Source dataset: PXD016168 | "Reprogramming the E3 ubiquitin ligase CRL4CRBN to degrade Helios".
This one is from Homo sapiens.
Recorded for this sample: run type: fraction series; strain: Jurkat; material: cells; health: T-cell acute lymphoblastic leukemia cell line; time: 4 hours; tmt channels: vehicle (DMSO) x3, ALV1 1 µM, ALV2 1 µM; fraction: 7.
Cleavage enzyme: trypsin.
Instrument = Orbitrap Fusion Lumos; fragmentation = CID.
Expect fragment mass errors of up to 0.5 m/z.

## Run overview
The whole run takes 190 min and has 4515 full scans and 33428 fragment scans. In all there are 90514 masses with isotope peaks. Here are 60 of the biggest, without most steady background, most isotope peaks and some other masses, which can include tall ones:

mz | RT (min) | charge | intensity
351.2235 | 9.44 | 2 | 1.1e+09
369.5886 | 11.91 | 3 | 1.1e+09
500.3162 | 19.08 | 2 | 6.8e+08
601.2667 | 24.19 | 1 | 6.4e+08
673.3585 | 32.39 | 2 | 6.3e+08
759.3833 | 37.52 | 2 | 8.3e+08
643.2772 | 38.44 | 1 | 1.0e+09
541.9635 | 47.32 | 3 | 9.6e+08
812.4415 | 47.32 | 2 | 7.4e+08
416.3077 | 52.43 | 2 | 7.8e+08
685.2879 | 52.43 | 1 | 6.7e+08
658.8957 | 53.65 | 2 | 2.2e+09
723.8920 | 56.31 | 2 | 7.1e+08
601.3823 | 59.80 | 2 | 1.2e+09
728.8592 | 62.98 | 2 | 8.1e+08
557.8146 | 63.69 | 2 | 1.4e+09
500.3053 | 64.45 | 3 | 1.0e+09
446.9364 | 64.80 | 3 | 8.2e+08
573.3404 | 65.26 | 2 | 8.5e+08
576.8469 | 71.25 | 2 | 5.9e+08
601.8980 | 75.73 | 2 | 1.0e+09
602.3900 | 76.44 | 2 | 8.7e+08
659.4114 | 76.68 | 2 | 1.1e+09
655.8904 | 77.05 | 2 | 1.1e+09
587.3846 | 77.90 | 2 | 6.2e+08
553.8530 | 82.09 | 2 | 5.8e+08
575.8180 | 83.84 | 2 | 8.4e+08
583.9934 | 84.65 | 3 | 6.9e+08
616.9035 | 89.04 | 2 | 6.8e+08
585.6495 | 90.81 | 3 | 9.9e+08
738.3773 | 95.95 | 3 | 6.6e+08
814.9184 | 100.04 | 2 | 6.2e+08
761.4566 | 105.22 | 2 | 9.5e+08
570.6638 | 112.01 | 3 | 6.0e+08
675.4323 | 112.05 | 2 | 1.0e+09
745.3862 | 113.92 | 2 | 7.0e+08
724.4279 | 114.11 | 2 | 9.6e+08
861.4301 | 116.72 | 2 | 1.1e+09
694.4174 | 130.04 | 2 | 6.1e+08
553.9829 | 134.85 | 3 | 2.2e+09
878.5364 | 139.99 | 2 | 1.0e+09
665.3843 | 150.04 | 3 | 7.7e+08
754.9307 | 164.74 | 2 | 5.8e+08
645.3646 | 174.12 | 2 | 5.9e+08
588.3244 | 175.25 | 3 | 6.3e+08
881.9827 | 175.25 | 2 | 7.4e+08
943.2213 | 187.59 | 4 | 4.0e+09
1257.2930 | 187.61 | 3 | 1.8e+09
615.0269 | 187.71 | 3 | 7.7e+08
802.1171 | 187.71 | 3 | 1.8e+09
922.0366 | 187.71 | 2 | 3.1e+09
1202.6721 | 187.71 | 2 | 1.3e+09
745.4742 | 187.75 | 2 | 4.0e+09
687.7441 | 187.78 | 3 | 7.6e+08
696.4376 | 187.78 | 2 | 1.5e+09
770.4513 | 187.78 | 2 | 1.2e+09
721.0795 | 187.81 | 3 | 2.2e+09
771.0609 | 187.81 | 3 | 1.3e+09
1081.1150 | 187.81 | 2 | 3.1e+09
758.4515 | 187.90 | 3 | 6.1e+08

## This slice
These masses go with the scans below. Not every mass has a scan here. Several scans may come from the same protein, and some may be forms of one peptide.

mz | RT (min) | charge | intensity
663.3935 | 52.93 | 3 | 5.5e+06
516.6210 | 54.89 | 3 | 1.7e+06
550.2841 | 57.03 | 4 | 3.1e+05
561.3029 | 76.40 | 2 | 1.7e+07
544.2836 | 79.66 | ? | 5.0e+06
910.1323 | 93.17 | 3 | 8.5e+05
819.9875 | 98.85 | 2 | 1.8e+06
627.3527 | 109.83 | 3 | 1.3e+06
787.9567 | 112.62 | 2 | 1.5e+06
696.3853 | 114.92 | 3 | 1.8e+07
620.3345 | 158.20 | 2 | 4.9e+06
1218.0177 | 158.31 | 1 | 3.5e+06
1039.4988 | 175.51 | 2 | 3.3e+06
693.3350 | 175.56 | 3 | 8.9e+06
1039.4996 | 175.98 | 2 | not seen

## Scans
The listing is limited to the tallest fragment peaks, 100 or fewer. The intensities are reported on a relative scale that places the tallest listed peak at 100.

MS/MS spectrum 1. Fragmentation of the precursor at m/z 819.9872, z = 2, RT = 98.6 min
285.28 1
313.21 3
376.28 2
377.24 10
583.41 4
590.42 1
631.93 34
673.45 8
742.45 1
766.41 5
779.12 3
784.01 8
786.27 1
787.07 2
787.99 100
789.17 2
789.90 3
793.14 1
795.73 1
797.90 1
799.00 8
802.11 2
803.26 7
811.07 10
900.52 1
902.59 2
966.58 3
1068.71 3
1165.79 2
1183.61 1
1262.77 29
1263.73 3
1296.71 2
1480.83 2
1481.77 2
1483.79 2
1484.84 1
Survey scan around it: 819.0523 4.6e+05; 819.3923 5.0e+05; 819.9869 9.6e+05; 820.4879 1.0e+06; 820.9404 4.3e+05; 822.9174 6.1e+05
Matches:
- [+229.1629]-M[+15.9949]PPPANLPSLK[+229.1629] [0.99]
Labelled peaks: 376.28 (y1); 377.24 (b1); 583.41 (y9^2); 631.93 (y10^2); 673.45 (y4); 811.07 (p-18^2); 966.58 (b7); 1068.71 (y8); 1165.79 (y9); 1262.77 (y10); 1263.73 (b10)

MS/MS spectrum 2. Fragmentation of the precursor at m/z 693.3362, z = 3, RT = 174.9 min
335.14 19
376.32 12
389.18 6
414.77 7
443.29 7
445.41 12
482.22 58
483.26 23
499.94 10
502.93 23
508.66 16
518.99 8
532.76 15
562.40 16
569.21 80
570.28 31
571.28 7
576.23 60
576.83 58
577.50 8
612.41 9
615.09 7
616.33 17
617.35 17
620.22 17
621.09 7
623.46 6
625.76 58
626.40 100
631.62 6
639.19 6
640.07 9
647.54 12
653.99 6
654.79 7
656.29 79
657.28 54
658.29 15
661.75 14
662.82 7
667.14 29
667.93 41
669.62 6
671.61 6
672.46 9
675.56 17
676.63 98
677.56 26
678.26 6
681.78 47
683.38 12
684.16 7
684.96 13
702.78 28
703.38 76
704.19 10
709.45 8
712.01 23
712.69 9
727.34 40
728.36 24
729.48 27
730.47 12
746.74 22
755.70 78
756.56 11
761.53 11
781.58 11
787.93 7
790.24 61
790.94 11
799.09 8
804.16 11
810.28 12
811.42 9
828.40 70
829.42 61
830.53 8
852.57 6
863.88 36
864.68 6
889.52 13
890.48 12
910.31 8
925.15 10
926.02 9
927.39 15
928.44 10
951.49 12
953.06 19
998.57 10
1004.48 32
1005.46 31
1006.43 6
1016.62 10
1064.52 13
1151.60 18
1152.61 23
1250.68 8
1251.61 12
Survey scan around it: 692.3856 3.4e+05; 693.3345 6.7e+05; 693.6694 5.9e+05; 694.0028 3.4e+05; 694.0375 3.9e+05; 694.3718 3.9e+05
Matches:
- [+229.1629]-GSLELC[+57.0215]DFVTASSFC[+57.0215]R [0.99]
Labelled peaks: 335.14 (y2); 414.77 (y7^2); 482.22 (y3); 483.26 (y3 iso1); 569.21 (y4); 570.28 (y4 iso1); 576.23 (b8^2); 616.33 (b4); 625.76 (b9^2); 639.19 (y5-17); 656.29 (y5); 675.56 (y11^2); 676.63 (b10^2); 712.01 (b11^2); 727.34 (y6); 728.36 (y6 iso1); 729.48 (b5); 730.47 (b5 iso1); 755.70 (b12^2); 799.09 (b13^2); 828.40 (y7); 889.52 (b6); 927.39 (y8); 928.44 (y8 iso1); 1004.48 (b7); 1151.60 (b8); 1250.68 (b9)

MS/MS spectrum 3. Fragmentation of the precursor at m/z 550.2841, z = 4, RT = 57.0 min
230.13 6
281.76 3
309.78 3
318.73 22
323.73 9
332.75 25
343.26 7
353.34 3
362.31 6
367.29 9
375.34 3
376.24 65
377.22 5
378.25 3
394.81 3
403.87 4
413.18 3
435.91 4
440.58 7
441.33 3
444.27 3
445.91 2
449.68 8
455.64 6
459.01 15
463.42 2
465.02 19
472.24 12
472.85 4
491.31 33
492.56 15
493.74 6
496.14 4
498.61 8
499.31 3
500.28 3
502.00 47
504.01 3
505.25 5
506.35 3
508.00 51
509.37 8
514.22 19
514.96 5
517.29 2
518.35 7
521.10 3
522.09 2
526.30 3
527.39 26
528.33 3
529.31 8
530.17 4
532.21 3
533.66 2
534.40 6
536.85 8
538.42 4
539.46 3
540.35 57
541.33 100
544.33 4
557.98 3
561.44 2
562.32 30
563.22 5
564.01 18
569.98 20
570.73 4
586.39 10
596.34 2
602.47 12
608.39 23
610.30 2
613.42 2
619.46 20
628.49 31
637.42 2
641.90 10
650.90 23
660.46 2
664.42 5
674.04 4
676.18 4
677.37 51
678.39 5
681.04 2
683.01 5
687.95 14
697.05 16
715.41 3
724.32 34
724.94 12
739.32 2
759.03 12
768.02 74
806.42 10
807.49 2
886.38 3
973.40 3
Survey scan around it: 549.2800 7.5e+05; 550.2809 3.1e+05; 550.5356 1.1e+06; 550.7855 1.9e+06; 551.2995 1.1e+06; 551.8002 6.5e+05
Matches:
- [+229.1629]-LPSHSFEIDHEDADK[+229.1629] [0.99]
Labelled peaks: 332.75 (b4^2); 343.26 (b1); 376.24 (y1); 377.22 (y1 iso1); 449.68 (b6^2); 465.02 (b10^3); 472.24 (y6^2); 491.31 (y2); 499.31 (a3); 508.00 (b11^3); 509.37 (b3-18); 514.22 (b7^2); 527.39 (b3); 528.33 (b3 iso1); 544.33 (y3-18); 562.32 (y3); 563.22 (y3 iso1); 569.98 (b13^3); 586.39 (y8^2); 608.39 (b14^3); 619.46 (b9-18^2 or y14^3); 628.49 (b9^2); 641.90 (y9-18^2); 650.90 (y9^2); 664.42 (b4); 677.37 (y4); 678.39 (y4 iso1); 687.95 (b10-18^2); 697.05 (b10^2); 724.32 (y10^2); 759.03 (y11-18^2); 768.02 (y11^2); 806.42 (y5); 807.49 (y5 iso1)

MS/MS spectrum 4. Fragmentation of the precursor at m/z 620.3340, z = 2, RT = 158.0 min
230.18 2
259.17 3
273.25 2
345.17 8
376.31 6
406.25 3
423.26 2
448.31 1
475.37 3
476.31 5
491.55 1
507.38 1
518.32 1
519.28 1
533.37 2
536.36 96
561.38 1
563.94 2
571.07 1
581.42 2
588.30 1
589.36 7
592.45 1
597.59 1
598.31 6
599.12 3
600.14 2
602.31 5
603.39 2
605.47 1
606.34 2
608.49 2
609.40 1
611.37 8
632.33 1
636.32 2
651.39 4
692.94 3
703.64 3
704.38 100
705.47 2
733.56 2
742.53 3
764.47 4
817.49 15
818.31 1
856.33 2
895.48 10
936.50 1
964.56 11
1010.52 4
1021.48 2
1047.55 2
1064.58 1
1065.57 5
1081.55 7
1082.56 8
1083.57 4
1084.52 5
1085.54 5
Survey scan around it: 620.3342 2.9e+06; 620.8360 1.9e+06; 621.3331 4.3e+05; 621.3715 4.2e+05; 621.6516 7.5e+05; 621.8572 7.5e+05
Matches:
- [+229.1629]-DMLDIFTR [0.99]
Labelled peaks: 259.17 (y2-17); 345.17 (b1); 406.25 (y3-17); 423.26 (y3); 476.31 (b2); 536.36 (y4); 589.36 (b3); 611.37 (p-18^2); 651.39 (y5); 704.38 (b4); 705.47 (b4 iso1); 764.47 (y6); 817.49 (b5); 818.31 (b5 iso1); 895.48 (y7); 964.56 (b6); 1047.55 (b7-18); 1065.57 (b7)

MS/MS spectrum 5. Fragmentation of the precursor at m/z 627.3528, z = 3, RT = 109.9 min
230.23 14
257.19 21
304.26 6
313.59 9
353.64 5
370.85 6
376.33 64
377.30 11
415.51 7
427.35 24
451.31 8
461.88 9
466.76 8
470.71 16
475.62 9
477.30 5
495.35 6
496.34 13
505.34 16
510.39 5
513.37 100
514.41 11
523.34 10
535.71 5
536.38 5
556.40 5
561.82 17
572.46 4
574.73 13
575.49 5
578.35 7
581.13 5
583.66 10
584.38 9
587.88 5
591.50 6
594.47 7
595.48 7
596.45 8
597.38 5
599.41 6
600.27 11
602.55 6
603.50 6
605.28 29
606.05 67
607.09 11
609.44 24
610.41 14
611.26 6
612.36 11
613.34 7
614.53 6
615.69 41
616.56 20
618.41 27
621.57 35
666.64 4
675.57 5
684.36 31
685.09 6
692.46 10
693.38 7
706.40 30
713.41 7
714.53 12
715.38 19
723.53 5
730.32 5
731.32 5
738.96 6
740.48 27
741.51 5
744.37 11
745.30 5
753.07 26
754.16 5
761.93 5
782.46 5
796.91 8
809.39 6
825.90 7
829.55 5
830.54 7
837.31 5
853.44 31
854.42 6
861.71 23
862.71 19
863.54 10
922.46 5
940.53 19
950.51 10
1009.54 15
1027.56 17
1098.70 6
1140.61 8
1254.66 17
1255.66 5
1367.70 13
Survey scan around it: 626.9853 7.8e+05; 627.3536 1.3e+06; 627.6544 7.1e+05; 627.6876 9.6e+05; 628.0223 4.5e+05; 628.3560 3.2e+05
Matches:
- [+229.1629]-SFNQFSSLNIHK[+229.1629] [0.99]
Labelled peaks: 257.19 (y2^2); 370.85 (y4^2); 376.33 (y1); 377.30 (y1 iso1); 427.35 (y5^2 or b5^2); 461.88 (b6-18^2 or y6-18^2); 470.71 (b6^2 or y6^2); 495.35 (y2-18); 496.34 (y2-17); 505.34 (b7-18^2 or y7-18^2); 513.37 (y2); 561.82 (b8-18^2); 578.35 (b3); 587.88 (y8^2); 609.44 (y3-17); 621.57 (p-18^3); 684.36 (b10^2); 706.40 (b4); 740.48 (y4); 741.51 (y4 iso1); 744.37 (b11-17^2 or b11-18^2); 753.07 (b11^2); 782.46 (y11^2); 853.44 (b5); 854.42 (b5 iso1); 940.53 (b6 or y6); 1027.56 (b7 or y7); 1140.61 (b8); 1254.66 (b9); 1255.66 (b9 iso1); 1367.70 (b10)

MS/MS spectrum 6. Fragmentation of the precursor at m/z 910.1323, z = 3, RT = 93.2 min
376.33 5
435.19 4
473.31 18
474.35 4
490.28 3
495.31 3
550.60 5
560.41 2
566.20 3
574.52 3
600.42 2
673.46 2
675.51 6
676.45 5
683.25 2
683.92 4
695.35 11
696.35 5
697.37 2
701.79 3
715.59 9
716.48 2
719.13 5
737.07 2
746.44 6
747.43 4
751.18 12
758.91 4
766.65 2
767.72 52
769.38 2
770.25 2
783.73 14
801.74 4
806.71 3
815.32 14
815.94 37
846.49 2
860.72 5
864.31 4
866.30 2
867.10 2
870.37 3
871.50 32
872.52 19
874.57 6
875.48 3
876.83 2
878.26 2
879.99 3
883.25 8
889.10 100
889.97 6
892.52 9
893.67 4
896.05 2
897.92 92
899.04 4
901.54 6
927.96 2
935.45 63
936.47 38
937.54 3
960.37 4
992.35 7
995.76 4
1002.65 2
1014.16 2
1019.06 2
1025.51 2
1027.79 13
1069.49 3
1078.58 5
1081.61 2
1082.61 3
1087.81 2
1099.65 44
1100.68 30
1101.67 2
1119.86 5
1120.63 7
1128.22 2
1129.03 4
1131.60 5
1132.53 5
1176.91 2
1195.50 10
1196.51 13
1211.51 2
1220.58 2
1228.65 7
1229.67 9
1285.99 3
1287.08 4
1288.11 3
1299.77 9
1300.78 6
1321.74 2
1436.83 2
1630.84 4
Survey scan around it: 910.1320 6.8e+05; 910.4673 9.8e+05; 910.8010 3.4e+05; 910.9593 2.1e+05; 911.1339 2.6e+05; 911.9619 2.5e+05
Matches:
- [+229.1629]-M[+15.9949]LWGSDPYPHAEPQQATTPK[+229.1629] [0.99]
Labelled peaks: 376.33 (y1); 473.31 (y2); 474.35 (y2 iso1); 490.28 (b2); 574.52 (y3); 675.51 (y4); 715.59 (b10^2); 719.13 (y11^2); 746.44 (y5); 751.18 (b11^2); 767.72 (y12^2); 815.32 (b12^2); 874.57 (y6); 875.48 (y6 iso1); 897.92 (y14^2); 927.96 (b14^2); 935.45 (b6); 936.47 (b6 iso1); 1027.79 (b16^2); 1082.61 (y8-17); 1099.65 (y8); 1100.68 (y8 iso1); 1195.50 (b8); 1228.65 (y9); 1299.77 (y10); 1300.78 (y10 iso1); 1436.83 (y11)

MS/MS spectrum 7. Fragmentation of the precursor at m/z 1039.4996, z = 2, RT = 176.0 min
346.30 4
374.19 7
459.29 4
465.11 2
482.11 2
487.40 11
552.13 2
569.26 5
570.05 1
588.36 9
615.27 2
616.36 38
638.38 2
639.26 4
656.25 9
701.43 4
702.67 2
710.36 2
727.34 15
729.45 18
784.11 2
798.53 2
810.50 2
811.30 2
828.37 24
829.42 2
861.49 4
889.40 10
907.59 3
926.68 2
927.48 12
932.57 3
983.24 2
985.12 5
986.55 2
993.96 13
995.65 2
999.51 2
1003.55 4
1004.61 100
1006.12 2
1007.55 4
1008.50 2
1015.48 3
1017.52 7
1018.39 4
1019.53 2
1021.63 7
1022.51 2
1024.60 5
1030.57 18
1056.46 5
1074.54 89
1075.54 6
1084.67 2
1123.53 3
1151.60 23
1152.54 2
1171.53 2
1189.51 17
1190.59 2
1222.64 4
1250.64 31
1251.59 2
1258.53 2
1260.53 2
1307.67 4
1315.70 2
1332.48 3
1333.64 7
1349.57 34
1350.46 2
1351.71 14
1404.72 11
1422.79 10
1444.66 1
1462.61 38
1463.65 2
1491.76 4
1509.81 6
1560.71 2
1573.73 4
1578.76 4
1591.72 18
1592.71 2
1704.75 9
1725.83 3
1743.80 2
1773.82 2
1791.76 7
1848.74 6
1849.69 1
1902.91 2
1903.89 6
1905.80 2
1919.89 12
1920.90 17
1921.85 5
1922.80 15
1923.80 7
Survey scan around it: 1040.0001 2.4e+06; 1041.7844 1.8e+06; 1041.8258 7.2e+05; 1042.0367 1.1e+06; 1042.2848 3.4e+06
Same neutral mass as scan 2, in a different charge state. Recurring here: that scan's b7, b8, b9, y4, y5, y6, y7 and y8.
Matches:
- [+229.1629]-GSLELC[+57.0215]DFVTASSFC[+57.0215]R [0.99]
Labelled peaks: 346.30 (a2); 374.19 (b2); 459.29 (a3); 487.40 (b3); 569.26 (y4); 588.36 (a4); 616.36 (b4); 638.38 (y5-18); 639.26 (y5-17); 656.25 (y5); 701.43 (a5); 727.34 (y6); 729.45 (b5); 810.50 (y7-18); 828.37 (y7); 829.42 (y7 iso1); 861.49 (a6); 889.40 (b6); 927.48 (y8); 1004.61 (b7); 1030.57 (p-18^2); 1056.46 (y9-18); 1074.54 (y9); 1075.54 (y9 iso1); 1123.53 (a8); 1151.60 (b8); 1152.54 (b8 iso1); 1171.53 (y10-18); 1189.51 (y10); 1190.59 (y10 iso1); 1222.64 (a9); 1250.64 (b9); 1251.59 (b9 iso1); 1332.48 (y11-17); 1333.64 (b10-18); 1349.57 (y11); 1350.46 (y11 iso1); 1351.71 (b10); 1404.72 (b11-18); 1422.79 (b11); 1444.66 (y12-18); 1462.61 (y12); 1463.65 (y12 iso1); 1491.76 (b12-18); 1509.81 (b12); 1573.73 (y13-18); 1578.76 (b13-18); 1591.72 (y13); 1592.71 (y13 iso1); 1704.75 (y14); 1725.83 (b14-18); 1743.80 (b14); 1773.82 (y15-18); 1791.76 (y15); 1903.89 (b15)

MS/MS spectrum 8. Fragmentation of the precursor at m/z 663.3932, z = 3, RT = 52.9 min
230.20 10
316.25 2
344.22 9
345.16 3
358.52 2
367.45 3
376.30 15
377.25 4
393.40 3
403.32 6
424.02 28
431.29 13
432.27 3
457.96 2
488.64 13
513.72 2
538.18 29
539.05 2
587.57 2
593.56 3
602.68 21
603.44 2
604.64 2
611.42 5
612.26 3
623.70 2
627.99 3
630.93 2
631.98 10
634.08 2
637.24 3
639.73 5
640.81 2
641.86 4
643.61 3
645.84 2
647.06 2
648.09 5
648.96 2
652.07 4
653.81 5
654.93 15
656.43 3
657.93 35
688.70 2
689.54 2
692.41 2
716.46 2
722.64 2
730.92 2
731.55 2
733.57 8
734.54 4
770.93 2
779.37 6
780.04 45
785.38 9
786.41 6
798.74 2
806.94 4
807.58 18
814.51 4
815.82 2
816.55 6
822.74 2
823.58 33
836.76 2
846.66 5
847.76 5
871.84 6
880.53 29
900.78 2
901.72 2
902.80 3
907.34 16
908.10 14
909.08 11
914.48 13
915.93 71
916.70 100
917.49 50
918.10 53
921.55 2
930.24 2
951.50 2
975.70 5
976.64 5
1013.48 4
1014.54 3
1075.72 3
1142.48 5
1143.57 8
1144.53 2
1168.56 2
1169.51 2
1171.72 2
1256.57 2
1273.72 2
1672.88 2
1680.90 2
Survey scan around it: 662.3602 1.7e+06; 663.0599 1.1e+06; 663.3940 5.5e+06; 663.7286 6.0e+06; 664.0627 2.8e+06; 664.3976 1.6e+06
Matches:
- [+229.1629]-NSPQEEVELK[+229.1629]K[+229.1629] [0.99]
Labelled peaks: 316.25 (a1); 344.22 (b1); 367.45 (y2^2); 376.30 (y1); 377.25 (y1 iso1); 393.40 (b5^2); 403.32 (a2); 424.02 (y3^2); 431.29 (b2); 432.27 (b2 iso1); 457.96 (b6^2); 488.64 (y4^2); 538.18 (y5^2); 602.68 (y6^2); 656.43 (b4); 733.57 (y2); 734.54 (y2 iso1); 785.38 (b5); 806.94 (b10^2); 846.66 (y3); 914.48 (b6); 975.70 (y4); 1013.48 (b7); 1142.48 (b8)

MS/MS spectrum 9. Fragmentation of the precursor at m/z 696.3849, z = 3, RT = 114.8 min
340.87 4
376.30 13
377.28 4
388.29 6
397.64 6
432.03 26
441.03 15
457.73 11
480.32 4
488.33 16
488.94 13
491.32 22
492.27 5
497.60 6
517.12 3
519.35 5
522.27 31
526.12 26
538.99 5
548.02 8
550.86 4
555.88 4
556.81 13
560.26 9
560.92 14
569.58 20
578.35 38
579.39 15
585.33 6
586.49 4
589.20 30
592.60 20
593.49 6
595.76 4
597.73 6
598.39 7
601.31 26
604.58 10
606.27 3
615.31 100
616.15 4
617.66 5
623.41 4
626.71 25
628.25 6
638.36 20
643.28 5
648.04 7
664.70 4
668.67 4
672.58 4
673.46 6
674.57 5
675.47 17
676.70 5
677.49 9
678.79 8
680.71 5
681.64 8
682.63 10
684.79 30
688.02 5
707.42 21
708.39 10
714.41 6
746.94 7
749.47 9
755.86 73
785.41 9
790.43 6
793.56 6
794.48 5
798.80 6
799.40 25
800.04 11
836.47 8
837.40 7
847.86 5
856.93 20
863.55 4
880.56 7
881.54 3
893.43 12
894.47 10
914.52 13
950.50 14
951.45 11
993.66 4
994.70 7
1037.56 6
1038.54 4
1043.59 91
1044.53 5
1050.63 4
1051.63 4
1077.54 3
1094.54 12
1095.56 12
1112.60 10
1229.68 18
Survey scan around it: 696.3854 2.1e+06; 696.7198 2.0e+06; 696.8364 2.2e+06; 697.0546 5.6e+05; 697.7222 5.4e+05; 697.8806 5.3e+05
Matches:
- [+229.1629]-LHLSLSLGSGGEESDK[+229.1629] [0.99]
Labelled peaks: 376.30 (y1); 377.28 (y1 iso1); 441.03 (b6^2); 480.32 (b2); 491.32 (y2); 492.27 (y2 iso1); 519.35 (y8^2); 526.12 (b8^2); 548.02 (y9^2); 560.26 (y3-18 or b9-18^2); 569.58 (b9^2); 578.35 (y3); 579.39 (y3 iso1); 589.20 (b10-18^2); 604.58 (y10^2); 626.71 (b11^2); 648.04 (y11^2); 707.42 (y4); 708.39 (y4 iso1); 755.86 (b13^2); 793.56 (b5); 799.40 (b14^2); 836.47 (y5); 856.93 (b15^2); 880.56 (b6); 881.54 (b6 iso1); 893.43 (y6); 950.50 (y7); 951.45 (y7 iso1); 993.66 (b7); 1037.56 (y8); 1038.54 (y8 iso1); 1050.63 (b8); 1094.54 (y9)

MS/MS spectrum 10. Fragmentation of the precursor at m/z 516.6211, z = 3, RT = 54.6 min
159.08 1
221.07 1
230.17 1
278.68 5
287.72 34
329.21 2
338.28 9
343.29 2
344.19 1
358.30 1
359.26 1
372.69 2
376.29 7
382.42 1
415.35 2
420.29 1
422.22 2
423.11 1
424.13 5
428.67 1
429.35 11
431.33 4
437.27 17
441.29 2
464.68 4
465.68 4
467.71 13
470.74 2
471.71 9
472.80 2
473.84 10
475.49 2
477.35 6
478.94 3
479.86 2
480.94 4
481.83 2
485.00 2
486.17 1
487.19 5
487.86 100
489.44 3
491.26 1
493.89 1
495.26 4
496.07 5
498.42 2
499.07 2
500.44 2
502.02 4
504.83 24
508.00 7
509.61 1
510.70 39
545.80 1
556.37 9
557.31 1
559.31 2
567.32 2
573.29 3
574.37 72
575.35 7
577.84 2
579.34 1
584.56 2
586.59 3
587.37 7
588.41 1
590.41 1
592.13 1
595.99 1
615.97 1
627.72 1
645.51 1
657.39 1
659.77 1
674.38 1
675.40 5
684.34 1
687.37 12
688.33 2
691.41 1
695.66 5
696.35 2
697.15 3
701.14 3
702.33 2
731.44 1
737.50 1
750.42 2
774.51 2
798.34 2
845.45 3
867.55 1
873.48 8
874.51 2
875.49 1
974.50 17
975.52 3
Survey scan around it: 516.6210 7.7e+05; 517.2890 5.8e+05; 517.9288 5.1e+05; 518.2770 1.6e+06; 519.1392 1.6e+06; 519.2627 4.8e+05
Matches:
- [+229.1629]-EEAQWTPTK[+229.1629] [0.99]
Labelled peaks: 287.72 (y3^2); 338.28 (y4^2); 376.29 (y1); 431.33 (y5^2); 437.27 (b5^2); 477.35 (y2); 487.86 (b6^2); 495.26 (y6^2); 510.70 (p-18^3); 556.37 (y3-18); 557.31 (y3-18 iso1); 574.37 (y3); 575.35 (y3 iso1); 577.84 (b8-18^2); 675.40 (y4); 687.37 (b4); 688.33 (b4 iso1); 873.48 (b5); 874.51 (b5 iso1); 974.50 (b6); 975.52 (b6 iso1)

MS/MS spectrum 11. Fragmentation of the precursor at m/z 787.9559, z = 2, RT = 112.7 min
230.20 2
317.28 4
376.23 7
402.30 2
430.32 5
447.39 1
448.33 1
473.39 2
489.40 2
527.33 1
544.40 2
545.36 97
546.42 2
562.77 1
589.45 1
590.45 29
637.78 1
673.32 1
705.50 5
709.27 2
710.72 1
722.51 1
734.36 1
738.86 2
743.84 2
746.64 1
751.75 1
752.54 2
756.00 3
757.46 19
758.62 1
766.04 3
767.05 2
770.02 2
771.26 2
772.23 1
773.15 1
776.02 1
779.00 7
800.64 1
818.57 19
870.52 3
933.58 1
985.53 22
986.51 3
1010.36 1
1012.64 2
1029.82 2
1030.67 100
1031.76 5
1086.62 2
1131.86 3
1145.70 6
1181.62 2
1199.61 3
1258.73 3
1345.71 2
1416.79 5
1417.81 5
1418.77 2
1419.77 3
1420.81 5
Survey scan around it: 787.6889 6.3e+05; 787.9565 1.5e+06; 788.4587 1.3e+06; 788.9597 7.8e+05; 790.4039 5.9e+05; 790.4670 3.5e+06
Matches:
- [+229.1629]-SLDPDIDTLK[+229.1629] [0.99]
Labelled peaks: 317.28 (b1); 376.23 (y1); 430.32 (b2); 489.40 (y2); 545.36 (b3); 546.42 (b3 iso1); 590.45 (y3); 705.50 (y4); 757.46 (b5); 758.62 (b5 iso1); 779.00 (p-18^2); 818.57 (y5); 870.52 (b6); 985.53 (b7); 986.51 (b7 iso1); 1012.64 (y7-18); 1030.67 (y7); 1031.76 (y7 iso1); 1086.62 (b8); 1145.70 (y8); 1199.61 (b9); 1258.73 (y9)

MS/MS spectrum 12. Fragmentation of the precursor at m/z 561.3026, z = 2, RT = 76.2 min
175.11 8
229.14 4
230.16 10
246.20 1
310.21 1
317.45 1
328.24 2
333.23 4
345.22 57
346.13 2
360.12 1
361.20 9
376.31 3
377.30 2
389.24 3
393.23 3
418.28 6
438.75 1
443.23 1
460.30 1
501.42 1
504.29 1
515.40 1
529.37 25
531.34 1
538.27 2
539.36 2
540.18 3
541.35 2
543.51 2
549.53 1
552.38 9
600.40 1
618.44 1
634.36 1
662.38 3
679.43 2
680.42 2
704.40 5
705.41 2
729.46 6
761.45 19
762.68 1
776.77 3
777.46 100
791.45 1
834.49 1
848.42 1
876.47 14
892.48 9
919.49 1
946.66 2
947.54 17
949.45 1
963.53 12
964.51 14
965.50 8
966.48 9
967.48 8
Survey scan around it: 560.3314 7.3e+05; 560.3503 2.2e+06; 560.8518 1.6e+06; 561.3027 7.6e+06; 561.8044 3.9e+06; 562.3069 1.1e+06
Matches:
- [+229.1629]-MGPFDVAR [0.99]
Labelled peaks: 175.11 (y1); 229.14 (y2-17); 328.24 (y3-17); 333.23 (a1); 345.22 (y3); 361.20 (b1); 418.28 (b2); 552.38 (p-18^2); 662.38 (b4); 704.40 (y6); 705.41 (y6 iso1); 761.45 (y7); 777.46 (b5); 876.47 (b6); 947.54 (b7)

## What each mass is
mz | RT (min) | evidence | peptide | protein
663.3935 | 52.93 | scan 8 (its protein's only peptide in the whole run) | [+229.1629]-NSPQEEVELK[+229.1629]K[+229.1629] | BAG1 (rests on one peptide)
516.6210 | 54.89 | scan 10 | [+229.1629]-EEAQWTPTK[+229.1629] | CEP170
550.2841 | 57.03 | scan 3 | [+229.1629]-LPSHSFEIDHEDADK[+229.1629] | DOCK10
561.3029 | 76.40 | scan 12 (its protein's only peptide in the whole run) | [+229.1629]-MGPFDVAR | RFC1 (rests on one peptide)
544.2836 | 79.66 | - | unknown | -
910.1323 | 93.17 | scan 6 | [+229.1629]-M[+15.9949]LWGSDPYPHAEPQQATTPK[+229.1629] | PRRC2C
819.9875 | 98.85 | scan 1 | [+229.1629]-M[+15.9949]PPPANLPSLK[+229.1629] | PRRC2C (or a close relative)
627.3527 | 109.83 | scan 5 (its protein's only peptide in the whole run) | [+229.1629]-SFNQFSSLNIHK[+229.1629] | ZNF107 (rests on one peptide)
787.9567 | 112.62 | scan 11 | [+229.1629]-SLDPDIDTLK[+229.1629] | DOCK10
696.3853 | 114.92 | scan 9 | [+229.1629]-LHLSLSLGSGGEESDK[+229.1629] | VPS13C
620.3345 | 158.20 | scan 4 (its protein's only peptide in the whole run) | [+229.1629]-DMLDIFTR | SPPL2B (rests on one peptide)
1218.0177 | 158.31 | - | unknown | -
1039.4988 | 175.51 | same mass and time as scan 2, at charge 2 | [+229.1629]-GSLELC[+57.0215]DFVTASSFC[+57.0215]R | IMP3
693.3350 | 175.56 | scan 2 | [+229.1629]-GSLELC[+57.0215]DFVTASSFC[+57.0215]R | IMP3
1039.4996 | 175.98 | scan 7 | [+229.1629]-GSLELC[+57.0215]DFVTASSFC[+57.0215]R | IMP3

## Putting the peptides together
- Scans 1 and 6: 2 peptides of Protein PRRC2C (PRRC2C, Q9Y520). These scans cover residues 54-64 and 805-824 of its 2896 residues. 1 of the peptides could also come from a close relative.
- Scans 3 and 11: 2 peptides of Dedicator of cytokinesis protein 10 (DOCK10, Q96BY6). These scans cover residues 147-161 and 361-370 of its 2186 residues.